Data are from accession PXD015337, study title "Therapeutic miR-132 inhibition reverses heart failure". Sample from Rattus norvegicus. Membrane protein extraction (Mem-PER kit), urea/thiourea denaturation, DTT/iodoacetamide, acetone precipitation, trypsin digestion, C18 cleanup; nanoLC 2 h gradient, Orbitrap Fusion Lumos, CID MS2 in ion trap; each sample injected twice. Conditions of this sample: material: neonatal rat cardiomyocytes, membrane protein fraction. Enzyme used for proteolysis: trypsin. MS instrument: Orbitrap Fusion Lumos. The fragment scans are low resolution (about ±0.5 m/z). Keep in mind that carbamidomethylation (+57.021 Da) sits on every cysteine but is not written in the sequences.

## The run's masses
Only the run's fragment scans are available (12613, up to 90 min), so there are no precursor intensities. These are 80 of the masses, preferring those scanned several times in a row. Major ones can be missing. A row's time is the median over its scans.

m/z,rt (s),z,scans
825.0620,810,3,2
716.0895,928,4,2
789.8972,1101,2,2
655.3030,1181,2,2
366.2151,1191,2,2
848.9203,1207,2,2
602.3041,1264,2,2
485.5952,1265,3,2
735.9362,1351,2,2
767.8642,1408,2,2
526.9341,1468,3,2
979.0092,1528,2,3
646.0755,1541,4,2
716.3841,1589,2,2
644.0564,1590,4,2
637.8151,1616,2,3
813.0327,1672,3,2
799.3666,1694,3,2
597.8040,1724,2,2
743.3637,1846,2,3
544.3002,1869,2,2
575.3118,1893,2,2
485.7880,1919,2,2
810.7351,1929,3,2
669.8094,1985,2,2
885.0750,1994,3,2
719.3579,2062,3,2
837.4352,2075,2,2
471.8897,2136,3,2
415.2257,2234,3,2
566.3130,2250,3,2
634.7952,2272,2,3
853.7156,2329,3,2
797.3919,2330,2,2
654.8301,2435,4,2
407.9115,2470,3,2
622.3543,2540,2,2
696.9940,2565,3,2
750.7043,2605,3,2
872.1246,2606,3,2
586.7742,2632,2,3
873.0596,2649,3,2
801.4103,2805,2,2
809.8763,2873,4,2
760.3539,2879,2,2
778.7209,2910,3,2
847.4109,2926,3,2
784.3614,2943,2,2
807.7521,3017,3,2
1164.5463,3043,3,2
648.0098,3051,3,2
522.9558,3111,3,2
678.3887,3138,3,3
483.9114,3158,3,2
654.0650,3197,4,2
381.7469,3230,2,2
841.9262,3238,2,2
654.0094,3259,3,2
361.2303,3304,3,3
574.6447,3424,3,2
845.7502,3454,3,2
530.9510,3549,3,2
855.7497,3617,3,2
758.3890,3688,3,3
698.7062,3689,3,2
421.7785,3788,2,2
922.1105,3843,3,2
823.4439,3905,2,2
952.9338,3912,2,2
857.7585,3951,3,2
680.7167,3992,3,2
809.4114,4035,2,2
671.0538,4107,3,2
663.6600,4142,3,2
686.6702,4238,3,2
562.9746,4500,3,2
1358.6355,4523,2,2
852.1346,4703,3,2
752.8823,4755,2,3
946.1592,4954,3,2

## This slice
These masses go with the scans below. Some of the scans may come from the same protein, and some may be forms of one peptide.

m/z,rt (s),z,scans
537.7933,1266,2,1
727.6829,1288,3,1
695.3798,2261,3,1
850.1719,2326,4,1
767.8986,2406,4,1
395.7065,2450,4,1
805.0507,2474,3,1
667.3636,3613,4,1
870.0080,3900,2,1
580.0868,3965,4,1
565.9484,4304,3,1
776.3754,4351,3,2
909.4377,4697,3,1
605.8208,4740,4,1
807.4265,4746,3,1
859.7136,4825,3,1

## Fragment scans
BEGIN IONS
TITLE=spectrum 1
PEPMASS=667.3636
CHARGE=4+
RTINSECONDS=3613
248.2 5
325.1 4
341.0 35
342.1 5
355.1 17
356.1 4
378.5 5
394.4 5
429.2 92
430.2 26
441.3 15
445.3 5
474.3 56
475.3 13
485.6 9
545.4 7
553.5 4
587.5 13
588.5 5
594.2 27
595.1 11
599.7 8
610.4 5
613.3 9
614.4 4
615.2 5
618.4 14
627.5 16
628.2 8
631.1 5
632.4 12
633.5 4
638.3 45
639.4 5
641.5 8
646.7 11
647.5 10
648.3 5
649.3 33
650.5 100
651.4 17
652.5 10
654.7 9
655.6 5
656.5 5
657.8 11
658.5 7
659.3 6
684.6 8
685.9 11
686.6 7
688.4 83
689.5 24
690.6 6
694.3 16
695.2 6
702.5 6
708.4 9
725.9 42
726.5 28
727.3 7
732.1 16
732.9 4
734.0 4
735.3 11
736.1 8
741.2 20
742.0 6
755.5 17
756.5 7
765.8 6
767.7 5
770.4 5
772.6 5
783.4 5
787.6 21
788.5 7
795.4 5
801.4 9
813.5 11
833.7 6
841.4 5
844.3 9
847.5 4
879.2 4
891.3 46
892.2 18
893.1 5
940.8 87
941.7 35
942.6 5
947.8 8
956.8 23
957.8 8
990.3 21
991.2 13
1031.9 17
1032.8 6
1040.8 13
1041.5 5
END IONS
Peak assignments:
- 248.2: y2+ +TK
- 587.5: y5+ +LPE
- 688.4: y6+ +T
- 787.6: y7+ +V
- 650.5: y12++
- 685.9: y13++ +A
- 956.8: y18++
- 638.3: y18+++
- 708.4: y20+++ +PL
- 545.4: b5+
- 755.5: b7+ +PL
- 649.3: b12++
- 741.2: b14++ +AL
- 833.7: b16++ +GK
- 891.3: b17++ +D
- 940.8: b18++ +V
- 990.3: b19++ +V
- 1040.8: b20++ +T
- 474.3: y4+ or b4+
- 588.5: y5+ M+1
- 689.5: y6+ M+1
- 756.5: b7+ M+1
- 788.5: y7+ M+1
Peptide candidates:
#1 VKDMAPLPESEVALGKDVVTLPETK | secure
Source protein: Microtubule-associated protein 4 (Map4, Q5M7W5)

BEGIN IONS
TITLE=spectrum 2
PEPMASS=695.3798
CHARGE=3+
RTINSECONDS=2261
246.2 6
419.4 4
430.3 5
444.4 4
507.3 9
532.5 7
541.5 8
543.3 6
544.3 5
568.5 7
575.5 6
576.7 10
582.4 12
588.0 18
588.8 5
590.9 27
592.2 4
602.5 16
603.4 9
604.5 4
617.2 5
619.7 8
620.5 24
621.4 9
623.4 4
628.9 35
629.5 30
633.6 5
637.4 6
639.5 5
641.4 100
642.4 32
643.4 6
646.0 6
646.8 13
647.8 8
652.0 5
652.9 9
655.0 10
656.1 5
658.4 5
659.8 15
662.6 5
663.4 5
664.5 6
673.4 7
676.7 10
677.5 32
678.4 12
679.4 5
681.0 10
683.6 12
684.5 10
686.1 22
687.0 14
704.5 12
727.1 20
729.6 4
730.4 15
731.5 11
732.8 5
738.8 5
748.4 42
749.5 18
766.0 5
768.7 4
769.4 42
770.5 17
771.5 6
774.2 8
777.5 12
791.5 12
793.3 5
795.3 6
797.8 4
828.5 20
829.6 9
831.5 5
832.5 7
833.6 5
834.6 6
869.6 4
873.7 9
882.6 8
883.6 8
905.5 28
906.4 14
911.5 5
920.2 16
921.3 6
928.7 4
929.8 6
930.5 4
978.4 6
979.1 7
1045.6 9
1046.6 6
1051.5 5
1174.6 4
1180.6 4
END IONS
Peak assignments:
- 246.2: y2+ +AR
- 575.5: y5+ +TVE
- 704.5: y6+ +E
- 832.5: y7+ +K
- 628.9: y11++
- 730.4: y13++ +SD
- 873.7: y16++ +SEA
- 652.9: y18+++ +PL
- 828.5: b8+
- 920.2: b17++
- 677.5: y12-H2O++
- 829.6: b8+ M+1
Peptide candidates:
#1 KPLSEASDPTLLKETVEAR | secure
Source protein: Ribosome-releasing factor 2, mitochondrial (Gfm2, Q5BJP6)

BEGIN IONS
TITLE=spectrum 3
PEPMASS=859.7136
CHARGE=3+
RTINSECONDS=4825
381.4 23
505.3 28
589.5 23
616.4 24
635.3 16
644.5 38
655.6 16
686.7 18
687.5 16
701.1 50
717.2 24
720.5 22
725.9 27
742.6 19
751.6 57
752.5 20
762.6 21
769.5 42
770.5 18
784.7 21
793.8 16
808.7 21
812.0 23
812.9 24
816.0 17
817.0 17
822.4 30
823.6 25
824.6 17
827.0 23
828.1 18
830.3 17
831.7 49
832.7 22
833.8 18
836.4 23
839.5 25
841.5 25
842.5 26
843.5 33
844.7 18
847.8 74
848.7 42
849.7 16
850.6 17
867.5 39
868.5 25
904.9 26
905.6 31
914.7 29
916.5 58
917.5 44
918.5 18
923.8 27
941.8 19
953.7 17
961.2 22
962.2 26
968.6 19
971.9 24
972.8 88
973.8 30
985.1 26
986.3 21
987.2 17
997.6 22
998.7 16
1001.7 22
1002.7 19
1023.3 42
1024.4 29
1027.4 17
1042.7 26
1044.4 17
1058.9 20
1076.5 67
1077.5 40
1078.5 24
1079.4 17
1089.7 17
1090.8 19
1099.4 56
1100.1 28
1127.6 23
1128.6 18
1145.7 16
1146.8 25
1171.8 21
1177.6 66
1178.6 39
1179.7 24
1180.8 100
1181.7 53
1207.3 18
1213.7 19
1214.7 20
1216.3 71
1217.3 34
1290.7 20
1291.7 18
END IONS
Peak assignments:
- 381.4: y3+ +YAK
- 769.5: y6+ +CDL
- 916.5: y7+ +F
- 1076.5: y8+ +C
- 1177.6: y9+ +T
- 589.5: y9++
- 1290.7: y10+ +L
- 725.9: y11++ +C
- 720.5: b6+
- 867.5: b7+ +F
- 1127.6: b9+ +PY
- 644.5: b10++ +C
- 701.1: b11++ +L
- 751.6: b12++ +T
- 831.7: b13++ +C
- 904.9: b14++ +F
- 1099.4: b17++ +CDL
- 1180.8: b18++ +Y
- 1216.3: b19++ +A
- 839.5: a7+
- 985.1: b15++ or y15-H2O++
- 1042.7: b16++ or y16-H2O++
- 770.5: y6+ M+1
- 868.5: b7+ M+1
- 1077.5: y8+ M+1
- 1128.6: b9+ M+1
- 1178.6: y9+ M+1
- 1291.7: y10+ M+1
Peptide candidates:
#1 FTARDEFPYCLTCFCDLYAK | secure
Source protein: Four and a half LIM domains protein 2 (Fhl2, O35115)

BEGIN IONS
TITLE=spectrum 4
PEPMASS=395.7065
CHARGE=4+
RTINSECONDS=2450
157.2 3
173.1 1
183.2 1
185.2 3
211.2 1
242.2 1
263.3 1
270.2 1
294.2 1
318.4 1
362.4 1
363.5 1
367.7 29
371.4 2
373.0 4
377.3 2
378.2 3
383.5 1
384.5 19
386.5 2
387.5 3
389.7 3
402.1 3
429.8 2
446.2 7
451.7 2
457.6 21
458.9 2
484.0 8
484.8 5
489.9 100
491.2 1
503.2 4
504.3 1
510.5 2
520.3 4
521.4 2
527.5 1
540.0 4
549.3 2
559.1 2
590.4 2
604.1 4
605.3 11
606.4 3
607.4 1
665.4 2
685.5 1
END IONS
Peak assignments:
- 604.1: y9++
- 489.9: y11+++ +PY
- 389.7: b6++
Peptide candidates:
#1 LPYQYLHYAHFK | probable
Source protein: Endoplasmic reticulum protein SC65 (P3h4, Q64375)

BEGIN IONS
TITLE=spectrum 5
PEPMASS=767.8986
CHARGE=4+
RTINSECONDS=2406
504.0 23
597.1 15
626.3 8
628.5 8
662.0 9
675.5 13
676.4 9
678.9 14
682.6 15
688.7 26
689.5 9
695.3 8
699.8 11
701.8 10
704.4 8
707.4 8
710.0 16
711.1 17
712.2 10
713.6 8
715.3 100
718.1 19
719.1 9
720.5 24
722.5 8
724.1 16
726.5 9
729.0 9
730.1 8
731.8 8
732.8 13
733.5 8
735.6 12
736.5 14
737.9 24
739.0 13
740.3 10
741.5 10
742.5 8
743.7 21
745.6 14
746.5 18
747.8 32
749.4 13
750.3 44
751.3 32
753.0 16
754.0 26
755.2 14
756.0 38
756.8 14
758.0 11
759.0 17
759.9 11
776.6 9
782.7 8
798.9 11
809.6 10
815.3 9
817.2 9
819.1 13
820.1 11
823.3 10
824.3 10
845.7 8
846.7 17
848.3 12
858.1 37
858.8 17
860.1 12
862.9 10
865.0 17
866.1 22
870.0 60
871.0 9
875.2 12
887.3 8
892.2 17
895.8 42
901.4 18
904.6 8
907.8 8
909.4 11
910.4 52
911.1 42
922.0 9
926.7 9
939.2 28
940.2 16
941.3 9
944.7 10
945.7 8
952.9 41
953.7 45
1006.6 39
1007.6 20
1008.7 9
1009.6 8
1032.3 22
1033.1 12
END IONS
Peak assignments:
- 675.5: y7+
- 746.5: y8+ +A
- 909.4: y9+ +Y
- 1006.6: y10+ +P
- 718.1: y14++
- 911.1: y17++ +QEE
- 858.1: y24+++
- 910.4: y26+++ +GV
- 952.9: y27+++ +K
- 626.3: b6+
- 939.2: b18++
- 1007.6: y10+ M+1
Peptide candidates:
#1 VIKGVEVTVGHEQEEGGKWPYAGTAEAVK | secure
Source protein: ES1 protein homolog, mitochondrial (P56571)

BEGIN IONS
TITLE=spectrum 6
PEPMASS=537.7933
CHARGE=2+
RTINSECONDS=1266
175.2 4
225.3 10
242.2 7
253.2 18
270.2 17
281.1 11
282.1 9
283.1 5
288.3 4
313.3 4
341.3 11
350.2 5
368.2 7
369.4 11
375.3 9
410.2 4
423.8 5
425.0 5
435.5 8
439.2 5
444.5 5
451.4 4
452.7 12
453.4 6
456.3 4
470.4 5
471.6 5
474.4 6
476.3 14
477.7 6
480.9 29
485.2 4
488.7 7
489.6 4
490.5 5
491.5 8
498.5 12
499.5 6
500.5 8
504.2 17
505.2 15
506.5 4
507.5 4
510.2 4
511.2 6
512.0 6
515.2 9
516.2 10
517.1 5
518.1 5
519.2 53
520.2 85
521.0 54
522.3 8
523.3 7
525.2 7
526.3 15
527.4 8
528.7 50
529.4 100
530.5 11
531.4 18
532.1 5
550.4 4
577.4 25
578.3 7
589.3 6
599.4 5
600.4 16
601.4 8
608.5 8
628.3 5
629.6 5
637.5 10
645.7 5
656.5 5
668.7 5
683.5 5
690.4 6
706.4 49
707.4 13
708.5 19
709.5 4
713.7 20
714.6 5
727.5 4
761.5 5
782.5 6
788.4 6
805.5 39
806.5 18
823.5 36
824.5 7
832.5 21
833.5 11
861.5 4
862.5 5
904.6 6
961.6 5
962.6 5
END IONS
Peak assignments:
- 175.2: y1+ +R
- 375.3: y3+ +AE
- 476.3: y4+ +T
- 577.4: y5+ +T
- 706.4: y6+ +E
- 805.5: y7+ +V
- 904.6: y8+ +V
- 961.6: y9+ +G
- 270.2: b3+ +IGV
- 369.4: b4+ +V
- 498.5: b5+ +E
- 599.4: b6+ +T
- 788.4: y7-NH3+
- 242.2: a3+
- 341.3: a4+
- 528.7: precursor-H2O++
- 578.3: y5+ M+1
- 707.4: y6+ M+1
- 806.5: y7+ M+1
Peptide candidates:
#1 IGVVETTAER | secure
Source protein: Interferon-gamma-inducible GTPase Ifgga1 protein (RGD1309362, Q4V797)

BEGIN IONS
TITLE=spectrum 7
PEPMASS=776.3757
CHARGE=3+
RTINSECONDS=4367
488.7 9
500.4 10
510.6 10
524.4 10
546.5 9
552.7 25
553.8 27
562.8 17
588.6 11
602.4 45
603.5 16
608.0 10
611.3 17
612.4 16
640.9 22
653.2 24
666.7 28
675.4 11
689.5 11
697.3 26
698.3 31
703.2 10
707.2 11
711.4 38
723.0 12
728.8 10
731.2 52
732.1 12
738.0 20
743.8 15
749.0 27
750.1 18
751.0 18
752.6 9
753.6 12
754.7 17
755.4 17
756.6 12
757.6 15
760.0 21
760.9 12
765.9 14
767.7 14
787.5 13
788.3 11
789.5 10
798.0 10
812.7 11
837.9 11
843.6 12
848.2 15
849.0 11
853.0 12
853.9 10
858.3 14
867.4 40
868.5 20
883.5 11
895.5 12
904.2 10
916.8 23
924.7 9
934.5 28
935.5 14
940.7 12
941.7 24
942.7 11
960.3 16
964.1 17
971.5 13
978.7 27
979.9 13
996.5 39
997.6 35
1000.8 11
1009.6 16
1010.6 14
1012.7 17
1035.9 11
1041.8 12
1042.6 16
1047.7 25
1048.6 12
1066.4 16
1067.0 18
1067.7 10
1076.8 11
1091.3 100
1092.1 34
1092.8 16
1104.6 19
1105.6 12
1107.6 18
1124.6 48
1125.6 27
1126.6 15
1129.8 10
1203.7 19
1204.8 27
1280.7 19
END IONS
Peak assignments:
- 1047.7: y11+
- 1104.6: y12+ +G
- 853.0: y18++
- 1009.6: b12+
- 1280.7: b15+ +VDG
- 640.9: b15++
- 812.7: b18++ +EVD
- 848.2: b19++ +A
- 867.4: b20-H2O++
- 1048.6: y11+ M+1
- 1105.6: y12+ M+1
Peptide candidates:
#1 [-17.0265]-QAGVAAAASLVSVDGEVDAGGEGGTR | uncertain
Source protein: Leucine zipper putative tumor suppressor 3 (Lzts3, Q8K1Q4), if the peptide is right

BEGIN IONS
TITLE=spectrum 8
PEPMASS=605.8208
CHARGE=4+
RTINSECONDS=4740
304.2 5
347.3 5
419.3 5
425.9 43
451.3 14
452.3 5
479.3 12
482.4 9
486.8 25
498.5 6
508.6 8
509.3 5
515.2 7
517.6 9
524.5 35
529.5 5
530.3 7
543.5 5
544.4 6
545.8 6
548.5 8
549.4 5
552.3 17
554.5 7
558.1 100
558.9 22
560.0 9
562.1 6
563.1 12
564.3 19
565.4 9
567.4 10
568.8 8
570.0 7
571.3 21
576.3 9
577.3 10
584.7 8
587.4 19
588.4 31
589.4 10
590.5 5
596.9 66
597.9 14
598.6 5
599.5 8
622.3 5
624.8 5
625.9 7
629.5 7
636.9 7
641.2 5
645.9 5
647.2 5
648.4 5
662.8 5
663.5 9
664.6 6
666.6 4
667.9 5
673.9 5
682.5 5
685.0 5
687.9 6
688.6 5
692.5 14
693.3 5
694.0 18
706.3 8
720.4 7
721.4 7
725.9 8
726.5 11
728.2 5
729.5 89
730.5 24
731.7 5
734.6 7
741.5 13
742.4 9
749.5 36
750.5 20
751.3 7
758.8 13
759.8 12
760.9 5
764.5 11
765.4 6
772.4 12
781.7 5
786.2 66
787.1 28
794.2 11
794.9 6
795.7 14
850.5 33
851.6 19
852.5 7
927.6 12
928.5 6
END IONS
Peak assignments:
- 692.5: y6+
- 749.5: y7+ +G
- 850.5: y8+ +T
- 425.9: y8++
- 482.4: y9++ +I
- 694.0: b11++
- 729.5: b12++ +A
- 786.2: b13++ +I
- 524.5: b13+++
- 558.1: b14+++ +T
- 577.3: y5+ or b15+++
- 693.3: y6+ M+1
- 750.5: y7+ M+1
- 851.6: y8+ M+1
Peptide candidates:
#1 EFRGQHFILEEAITGDFALVK | secure
Source protein: Succinyl-CoA:3-ketoacid coenzyme A transferase 1, mitochondrial (Oxct1, B2GV06)

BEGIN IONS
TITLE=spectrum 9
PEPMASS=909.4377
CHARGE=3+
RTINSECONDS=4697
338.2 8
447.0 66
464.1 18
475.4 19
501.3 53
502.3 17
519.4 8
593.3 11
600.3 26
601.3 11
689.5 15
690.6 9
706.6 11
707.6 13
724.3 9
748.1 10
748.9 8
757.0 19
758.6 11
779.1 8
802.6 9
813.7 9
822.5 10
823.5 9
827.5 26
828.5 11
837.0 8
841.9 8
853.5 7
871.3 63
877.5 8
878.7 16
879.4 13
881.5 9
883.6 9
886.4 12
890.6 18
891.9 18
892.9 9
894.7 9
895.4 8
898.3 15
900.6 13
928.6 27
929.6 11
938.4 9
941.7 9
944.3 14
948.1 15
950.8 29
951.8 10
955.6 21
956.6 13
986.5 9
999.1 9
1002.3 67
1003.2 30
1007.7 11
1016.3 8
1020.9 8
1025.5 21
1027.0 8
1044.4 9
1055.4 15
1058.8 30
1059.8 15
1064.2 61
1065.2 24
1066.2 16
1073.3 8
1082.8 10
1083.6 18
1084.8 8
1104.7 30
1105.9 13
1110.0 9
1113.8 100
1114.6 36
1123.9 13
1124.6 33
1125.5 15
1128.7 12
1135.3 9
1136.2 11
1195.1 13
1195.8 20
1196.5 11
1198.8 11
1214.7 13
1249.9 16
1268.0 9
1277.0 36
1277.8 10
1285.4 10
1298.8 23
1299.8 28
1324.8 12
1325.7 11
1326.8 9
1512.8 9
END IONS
Peak assignments:
- 338.2: y2+ +YR
- 501.3: y3+ +Y
- 600.3: y4+ +V
- 827.5: y6+ +NL
- 955.6: y7+ +Q
- 1083.6: y8+ +Q
- 1214.7: y9+ +M
- 758.6: y12++ +DSV
- 871.3: y14++ +PK
- 928.6: y15++ +D
- 1002.3: y16++ +F
- 1058.8: y17++ +L
- 724.3: b7+
- 986.5: b9+ +FD
- 707.6: b13++
- 1512.8: b14+ +V
- 757.0: b14++
- 886.4: b16++ +MQ
- 1007.7: b18++ +QN
- 1064.2: b19++ +L
- 1113.8: b20++ +V
- 1195.1: b21++ +Y
- 1277.0: b22++ +Y
- 593.3: b6-H2O+
- 853.5: b8-H2O+
- 877.5: b16-H2O++
- 1104.7: b20-H2O++
- 822.5: b15++ or y13++
- 502.3: y3+ M+1
- 601.3: y4+ M+1
- 828.5: y6+ M+1
- 956.6: y7+ M+1
Peptide candidates:
#1 SAASYMLFDPKDSVMQQNLVYYR | secure
Source protein: Endoplasmic reticulum protein SC65 (P3h4, Q64375)

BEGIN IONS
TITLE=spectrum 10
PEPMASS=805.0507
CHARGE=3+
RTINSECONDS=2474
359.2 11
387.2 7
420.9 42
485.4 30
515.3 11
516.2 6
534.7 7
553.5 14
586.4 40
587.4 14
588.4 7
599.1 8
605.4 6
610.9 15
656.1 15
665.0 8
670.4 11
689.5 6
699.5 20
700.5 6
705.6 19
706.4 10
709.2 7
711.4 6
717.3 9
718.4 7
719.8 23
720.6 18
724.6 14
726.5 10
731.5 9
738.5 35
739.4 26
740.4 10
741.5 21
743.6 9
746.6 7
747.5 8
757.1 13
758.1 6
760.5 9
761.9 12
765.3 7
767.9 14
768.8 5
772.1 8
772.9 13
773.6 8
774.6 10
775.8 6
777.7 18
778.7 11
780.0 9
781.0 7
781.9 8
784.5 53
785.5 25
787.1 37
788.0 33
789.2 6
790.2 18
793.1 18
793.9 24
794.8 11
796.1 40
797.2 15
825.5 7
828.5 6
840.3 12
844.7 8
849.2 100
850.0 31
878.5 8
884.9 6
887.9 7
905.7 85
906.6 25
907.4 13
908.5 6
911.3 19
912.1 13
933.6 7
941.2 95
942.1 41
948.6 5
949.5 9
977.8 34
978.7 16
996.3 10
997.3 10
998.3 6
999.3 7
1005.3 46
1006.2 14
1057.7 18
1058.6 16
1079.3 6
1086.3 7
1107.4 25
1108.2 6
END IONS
Peak assignments:
- 743.6: y6+
- 420.9: y7++ +P
- 485.4: y8++ +E
- 599.1: y10++ +QV
- 656.1: y11++ +N
- 784.5: y13++ +EQ
- 849.2: y14++ +E
- 905.7: y15++ +L
- 941.2: y16++ +A
- 1005.3: y17++ +Q
- 1107.4: y19++ +GF
- 738.5: y19+++
- 717.3: b7+
- 387.2: b4-H2O+
- 515.3: b5-H2O+
- 828.5: b8-H2O+
- 719.8: y12++ or y18+++
Peptide candidates:
#1 EAGFQALEEQNQVEPREPEGR | secure
Source protein: Golgi integral membrane protein 4 (Golim4, Q5BJK8)

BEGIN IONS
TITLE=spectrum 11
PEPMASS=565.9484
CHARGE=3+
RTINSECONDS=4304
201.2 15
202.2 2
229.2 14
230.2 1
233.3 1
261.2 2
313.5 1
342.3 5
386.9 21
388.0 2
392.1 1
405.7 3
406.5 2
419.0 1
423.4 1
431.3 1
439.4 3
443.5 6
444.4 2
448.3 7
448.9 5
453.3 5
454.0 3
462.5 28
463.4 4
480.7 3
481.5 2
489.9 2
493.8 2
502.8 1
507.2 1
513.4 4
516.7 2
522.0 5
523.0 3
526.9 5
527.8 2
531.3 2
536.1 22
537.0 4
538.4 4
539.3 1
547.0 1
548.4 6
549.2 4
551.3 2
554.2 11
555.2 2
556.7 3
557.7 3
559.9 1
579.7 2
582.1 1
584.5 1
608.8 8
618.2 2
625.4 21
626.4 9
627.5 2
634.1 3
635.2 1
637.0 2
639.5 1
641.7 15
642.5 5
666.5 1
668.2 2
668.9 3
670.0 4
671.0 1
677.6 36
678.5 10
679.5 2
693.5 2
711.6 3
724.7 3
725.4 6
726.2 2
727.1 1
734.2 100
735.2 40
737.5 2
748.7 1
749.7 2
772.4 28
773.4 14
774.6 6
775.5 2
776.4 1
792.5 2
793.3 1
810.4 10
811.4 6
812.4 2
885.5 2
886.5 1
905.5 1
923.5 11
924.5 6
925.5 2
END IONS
Peak assignments:
- 538.4: y4+
- 625.4: y5+ +S
- 772.4: y6+ +F
- 386.9: y6++
- 885.5: y7+ +L
- 443.5: y7++
- 677.6: y11++
- 734.2: y12++ +I
- 229.2: b2+ +DL
- 342.3: b3+ +I
- 810.4: b7+
- 405.7: b7++
- 923.5: b8+ +L
- 462.5: b8++
- 536.1: b9++ +F
- 548.4: b5-H2O+
- 201.2: a2+
- 539.3: y4+ M+1
- 626.4: y5+ M+1
- 773.4: y6+ M+1
- 811.4: b7+ M+1
- 886.5: y7+ M+1
- 924.5: b8+ M+1
Peptide candidates:
#1 DLISHDELFSDIYK with an M+1 precursor | probable
#2 NNDPLDAAIFYLAMK | outside chance
Source protein: Translationally-controlled tumor protein (Tpt1, P63029)

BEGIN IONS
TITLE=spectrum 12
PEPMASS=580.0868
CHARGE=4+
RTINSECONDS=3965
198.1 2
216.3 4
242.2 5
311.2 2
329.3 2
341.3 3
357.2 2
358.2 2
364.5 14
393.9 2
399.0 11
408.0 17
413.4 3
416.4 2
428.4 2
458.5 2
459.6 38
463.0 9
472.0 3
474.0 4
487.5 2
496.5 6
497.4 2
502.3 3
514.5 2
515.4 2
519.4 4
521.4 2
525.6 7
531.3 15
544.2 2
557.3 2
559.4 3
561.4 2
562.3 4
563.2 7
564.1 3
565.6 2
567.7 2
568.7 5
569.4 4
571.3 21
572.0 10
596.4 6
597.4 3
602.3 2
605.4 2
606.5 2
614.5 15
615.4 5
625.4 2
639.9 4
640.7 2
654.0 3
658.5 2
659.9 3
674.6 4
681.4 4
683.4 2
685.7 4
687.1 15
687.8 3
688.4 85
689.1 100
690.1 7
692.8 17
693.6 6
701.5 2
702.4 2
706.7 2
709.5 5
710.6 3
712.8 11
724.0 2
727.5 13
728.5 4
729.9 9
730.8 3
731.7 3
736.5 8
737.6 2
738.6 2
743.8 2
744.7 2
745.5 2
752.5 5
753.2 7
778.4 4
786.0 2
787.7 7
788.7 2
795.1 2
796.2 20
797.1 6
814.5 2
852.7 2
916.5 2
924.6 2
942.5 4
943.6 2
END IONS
Peak assignments:
- 639.9: y12++
- 688.4: y13++ +P
- 459.6: y13+++
- 752.5: y14++ +Q
- 796.2: y15++ +S
- 531.3: y15+++
- 692.8: y20+++
- 242.2: b2+ +LQ
- 341.3: b3+ +V
- 515.4: b5+ +SS
- 614.5: b6+ +V
- 727.5: b7+ +L
- 364.5: b7++
- 408.0: b8++ +S
- 942.5: b9+ +Q
- 687.1: y20-H2O+++ or y20-NH3+++
- 615.4: b6+ M+1
- 728.5: b7+ M+1
- 943.6: b9+ M+1
Peptide candidates:
#1 LQVSSVLSQPLAQAAVKLEHAK | secure
Source protein: Dolichyl-diphosphooligosaccharide--protein glycosyltransferase subunit 2 (Rpn2, P25235)

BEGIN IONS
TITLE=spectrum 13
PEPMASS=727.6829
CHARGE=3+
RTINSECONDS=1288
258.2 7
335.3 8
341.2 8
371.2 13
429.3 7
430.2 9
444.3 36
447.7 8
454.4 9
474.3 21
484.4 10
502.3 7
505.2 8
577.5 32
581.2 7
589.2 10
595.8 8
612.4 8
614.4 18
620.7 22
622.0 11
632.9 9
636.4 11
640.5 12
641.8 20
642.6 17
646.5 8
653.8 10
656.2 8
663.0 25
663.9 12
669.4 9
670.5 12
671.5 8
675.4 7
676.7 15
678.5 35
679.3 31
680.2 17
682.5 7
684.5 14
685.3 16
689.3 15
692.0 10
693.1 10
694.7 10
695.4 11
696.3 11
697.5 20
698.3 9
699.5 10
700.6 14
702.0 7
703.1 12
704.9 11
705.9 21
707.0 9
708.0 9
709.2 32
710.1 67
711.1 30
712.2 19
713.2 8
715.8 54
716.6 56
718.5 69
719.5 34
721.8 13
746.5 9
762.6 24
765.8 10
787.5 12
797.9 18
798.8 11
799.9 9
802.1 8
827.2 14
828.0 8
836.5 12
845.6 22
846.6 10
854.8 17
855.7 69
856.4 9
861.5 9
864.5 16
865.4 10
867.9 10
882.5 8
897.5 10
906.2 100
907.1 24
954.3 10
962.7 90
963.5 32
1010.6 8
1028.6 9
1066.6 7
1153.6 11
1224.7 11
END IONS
Peak assignments:
- 474.3: y4+
- 589.2: y5+ +D
- 1153.6: y10+
- 577.5: y10++
- 641.8: y11++ +E
- 705.9: y12++ +Q
- 762.6: y13++ +L
- 827.2: y14++ +E
- 855.7: y15++ +G
- 906.2: y16++ +T
- 962.7: y17++ +L
- 258.2: b2+ +EK
- 371.2: b3+ +L
- 1028.6: b9+
- 454.4: b4-H2O+
- 882.5: b8-NH3+
- 721.8: precursor-H2O+++
Peptide candidates:
#1 EKLTGELQEGQQNHDAMPR | secure
Source protein: Golgi integral membrane protein 4 (Golim4, Q5BJK8)

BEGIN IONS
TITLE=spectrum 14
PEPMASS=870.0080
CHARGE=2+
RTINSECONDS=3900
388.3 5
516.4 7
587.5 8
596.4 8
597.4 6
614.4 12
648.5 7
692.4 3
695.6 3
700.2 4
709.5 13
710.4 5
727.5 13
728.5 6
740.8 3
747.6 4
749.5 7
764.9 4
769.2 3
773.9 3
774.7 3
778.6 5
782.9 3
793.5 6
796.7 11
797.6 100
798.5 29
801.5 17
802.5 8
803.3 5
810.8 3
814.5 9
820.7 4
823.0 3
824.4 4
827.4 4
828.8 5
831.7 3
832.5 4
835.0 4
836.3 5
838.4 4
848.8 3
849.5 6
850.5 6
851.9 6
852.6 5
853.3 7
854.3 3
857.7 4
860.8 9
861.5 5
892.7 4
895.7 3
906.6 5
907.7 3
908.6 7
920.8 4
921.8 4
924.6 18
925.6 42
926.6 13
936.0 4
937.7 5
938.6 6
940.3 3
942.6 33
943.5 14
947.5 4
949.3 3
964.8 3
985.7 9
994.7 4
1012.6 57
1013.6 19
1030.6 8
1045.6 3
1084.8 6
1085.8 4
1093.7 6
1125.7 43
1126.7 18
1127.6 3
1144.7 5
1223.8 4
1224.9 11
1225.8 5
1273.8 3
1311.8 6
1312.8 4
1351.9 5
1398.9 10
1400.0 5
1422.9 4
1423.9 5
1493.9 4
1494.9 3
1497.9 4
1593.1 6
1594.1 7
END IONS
Relative to scan 12, the neutral mass is about 578.32 Da lighter. Recurring here: scan 12's b6+, b7+ and b9+.
Peak assignments:
- 388.3: y4+
- 516.4: y5+ +Q
- 587.5: y6+ +A
- 797.6: y8+ +PL
- 925.6: y9+ +Q
- 1012.6: y10+ +S
- 1125.7: y11+ +L
- 1224.9: y12+ +V
- 1311.8: y13+ +S
- 1398.9: y14+ +S
- 1497.9: y15+ +V
- 614.4: b6+
- 727.5: b7+ +L
- 814.5: b8+ +S
- 942.6: b9+ +Q
- 1223.8: b12+ +PLA
- 1351.9: b13+ +Q
- 1422.9: b14+ +A
- 1493.9: b15+ +A
- 908.6: y9-NH3+
- 596.4: b6-H2O+
- 709.5: b7-H2O+
- 924.6: b9-H2O+
- 728.5: b7+ M+1
- 798.5: y8+ M+1
- 926.6: y9+ M+1
- 943.5: b9+ M+1
- 1013.6: y10+ M+1
- 1126.7: y11+ M+1
- 1225.8: y12+ M+1
- 1312.8: y13+ M+1
- 1400.0: y14+ M+1
- 1494.9: b15+ M+1
Peptide candidates:
#1 LQVSSVLSQPLAQAAVK | secure
Source protein: Dolichyl-diphosphooligosaccharide--protein glycosyltransferase subunit 2 (Rpn2, P25235)

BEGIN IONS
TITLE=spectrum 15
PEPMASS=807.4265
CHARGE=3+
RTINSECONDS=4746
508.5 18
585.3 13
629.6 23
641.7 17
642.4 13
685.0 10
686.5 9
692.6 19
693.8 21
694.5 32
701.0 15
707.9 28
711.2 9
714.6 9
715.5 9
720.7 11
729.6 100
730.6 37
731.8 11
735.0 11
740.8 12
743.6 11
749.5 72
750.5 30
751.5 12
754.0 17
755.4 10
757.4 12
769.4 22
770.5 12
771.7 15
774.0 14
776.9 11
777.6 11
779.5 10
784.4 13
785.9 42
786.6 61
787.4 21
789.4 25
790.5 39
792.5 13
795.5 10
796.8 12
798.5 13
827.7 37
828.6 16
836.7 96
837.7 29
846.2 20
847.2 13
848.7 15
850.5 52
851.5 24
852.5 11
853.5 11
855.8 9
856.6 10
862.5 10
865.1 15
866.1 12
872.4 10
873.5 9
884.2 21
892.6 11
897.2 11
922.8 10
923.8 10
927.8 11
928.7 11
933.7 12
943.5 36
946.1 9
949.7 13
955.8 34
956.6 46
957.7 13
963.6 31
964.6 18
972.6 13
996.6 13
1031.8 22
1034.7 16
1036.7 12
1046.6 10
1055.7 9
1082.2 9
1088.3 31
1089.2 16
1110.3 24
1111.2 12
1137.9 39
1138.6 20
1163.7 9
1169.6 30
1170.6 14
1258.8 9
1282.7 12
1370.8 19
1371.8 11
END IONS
Same neutral mass as scan 8, at another charge and at about the same time. The peaks in common include that scan's b12++, b13++, y6+, y7+ and y8+.
Peak assignments:
- 692.6: y6+
- 749.5: y7+ +G
- 850.5: y8+ +T
- 963.6: y9+ +I
- 1034.7: y10+ +A
- 1163.7: y11+ +E
- 755.4: b6+
- 629.6: b10++
- 729.6: b12++ +EA
- 785.9: b13++ +I
- 836.7: b14++ +T
- 865.1: b15++ +G
- 922.8: b16++ +D
- 1031.8: b18++ +FA
- 1088.3: b19++ +L
- 1137.9: b20++ +V
- 827.7: b14-H2O++
- 750.5: y7+ M+1
- 851.5: y8+ M+1
- 964.6: y9+ M+1
Peptide candidates:
#1 EFRGQHFILEEAITGDFALVK | secure
Source protein: Succinyl-CoA:3-ketoacid coenzyme A transferase 1, mitochondrial (Oxct1, B2GV06)

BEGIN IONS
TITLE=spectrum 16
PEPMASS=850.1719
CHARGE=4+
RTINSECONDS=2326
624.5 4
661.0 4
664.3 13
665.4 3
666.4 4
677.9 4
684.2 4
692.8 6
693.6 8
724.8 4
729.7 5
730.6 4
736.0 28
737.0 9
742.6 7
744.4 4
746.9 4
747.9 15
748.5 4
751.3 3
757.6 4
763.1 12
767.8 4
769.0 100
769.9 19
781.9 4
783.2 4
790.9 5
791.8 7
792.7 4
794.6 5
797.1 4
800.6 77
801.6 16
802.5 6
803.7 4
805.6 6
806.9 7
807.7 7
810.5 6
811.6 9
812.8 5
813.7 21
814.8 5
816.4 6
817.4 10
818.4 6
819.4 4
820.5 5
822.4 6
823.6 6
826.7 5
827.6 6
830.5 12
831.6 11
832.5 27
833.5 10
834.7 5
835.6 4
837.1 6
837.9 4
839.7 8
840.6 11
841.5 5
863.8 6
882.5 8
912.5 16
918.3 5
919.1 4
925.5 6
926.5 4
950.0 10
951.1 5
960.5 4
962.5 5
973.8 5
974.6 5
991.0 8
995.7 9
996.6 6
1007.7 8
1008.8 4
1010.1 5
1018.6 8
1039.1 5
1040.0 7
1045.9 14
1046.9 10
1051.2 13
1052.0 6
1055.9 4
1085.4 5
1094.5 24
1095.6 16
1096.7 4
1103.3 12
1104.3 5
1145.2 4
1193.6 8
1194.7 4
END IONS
Peak assignments:
- 832.5: y7+
- 1018.6: y9+ +GE
- 1103.3: y19++
- 736.0: y19+++
- 769.0: y20+++ +V
- 995.7: y26+++
- 664.3: b7+
- 811.6: b8+ +F
- 882.5: b9+ +A
- 1094.5: b11+ +PD
- 1193.6: b12+ +V
- 1007.7: b19++
- 950.0: b18++ or y25+++
- 665.4: b7+ M+1
- 812.8: b8+ M+1
- 833.5: y7+ M+1
- 1095.6: b11+ M+1
- 1194.7: b12+ M+1
Peptide candidates:
#1 GGAEVHIFAPDVPQMHVIDHTKGEPSEKESR | secure
Source protein: ES1 protein homolog, mitochondrial (P56571)

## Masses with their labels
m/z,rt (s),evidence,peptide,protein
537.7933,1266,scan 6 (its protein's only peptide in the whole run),IGVVETTAER,Interferon-gamma-inducible GTPase Ifgga1 protein (Q4V797) (rests on one peptide)
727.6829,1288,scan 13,EKLTGELQEGQQNHDAMPR,Golim4
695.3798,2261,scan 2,KPLSEASDPTLLKETVEAR,Gfm2
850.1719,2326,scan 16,GGAEVHIFAPDVPQMHVIDHTKGEPSEKESR,"ES1 protein homolog, mitochondrial (P56571)"
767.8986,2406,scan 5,VIKGVEVTVGHEQEEGGKWPYAGTAEAVK,"ES1 protein homolog, mitochondrial (P56571)"
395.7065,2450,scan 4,LPYQYLHYAHFK,P3h4
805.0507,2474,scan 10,EAGFQALEEQNQVEPREPEGR,Golim4
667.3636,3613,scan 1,VKDMAPLPESEVALGKDVVTLPETK,Map4
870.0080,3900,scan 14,LQVSSVLSQPLAQAAVK,Rpn2
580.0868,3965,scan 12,LQVSSVLSQPLAQAAVKLEHAK,Rpn2
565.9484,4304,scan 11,DLISHDELFSDIYK with an M+1 precursor,Tpt1
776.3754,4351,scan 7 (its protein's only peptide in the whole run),[-17.0265]-QAGVAAAASLVSVDGEVDAGGEGGTR (uncertain),"Lzts3, if the peptide is right (rests on one peptide)"
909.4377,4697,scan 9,SAASYMLFDPKDSVMQQNLVYYR,P3h4
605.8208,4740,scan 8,EFRGQHFILEEAITGDFALVK,Oxct1
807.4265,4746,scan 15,EFRGQHFILEEAITGDFALVK,Oxct1
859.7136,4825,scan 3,FTARDEFPYCLTCFCDLYAK,Fhl2

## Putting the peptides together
- Scans 4 and 9: 2 peptides of Endoplasmic reticulum protein SC65 (P3h4, Q64375). These scans cover residues 149-160 and 321-343 of its 443 residues.
- Scans 5 and 16: 2 peptides of ES1 protein homolog, mitochondrial (P56571). These scans cover residues 71-101 and 184-212 of its 266 residues.
- Scans 10 and 13: 2 peptides of Golgi integral membrane protein 4 (Golim4, Q5BJK8). These scans cover residues 246-264 and 277-297 of its 653 residues.
- Scans 12 and 14: 2 peptides of Dolichyl-diphosphooligosaccharide--protein glycosyltransferase subunit 2 (Rpn2, P25235). These scans cover residues 290-311 of its 631 residues.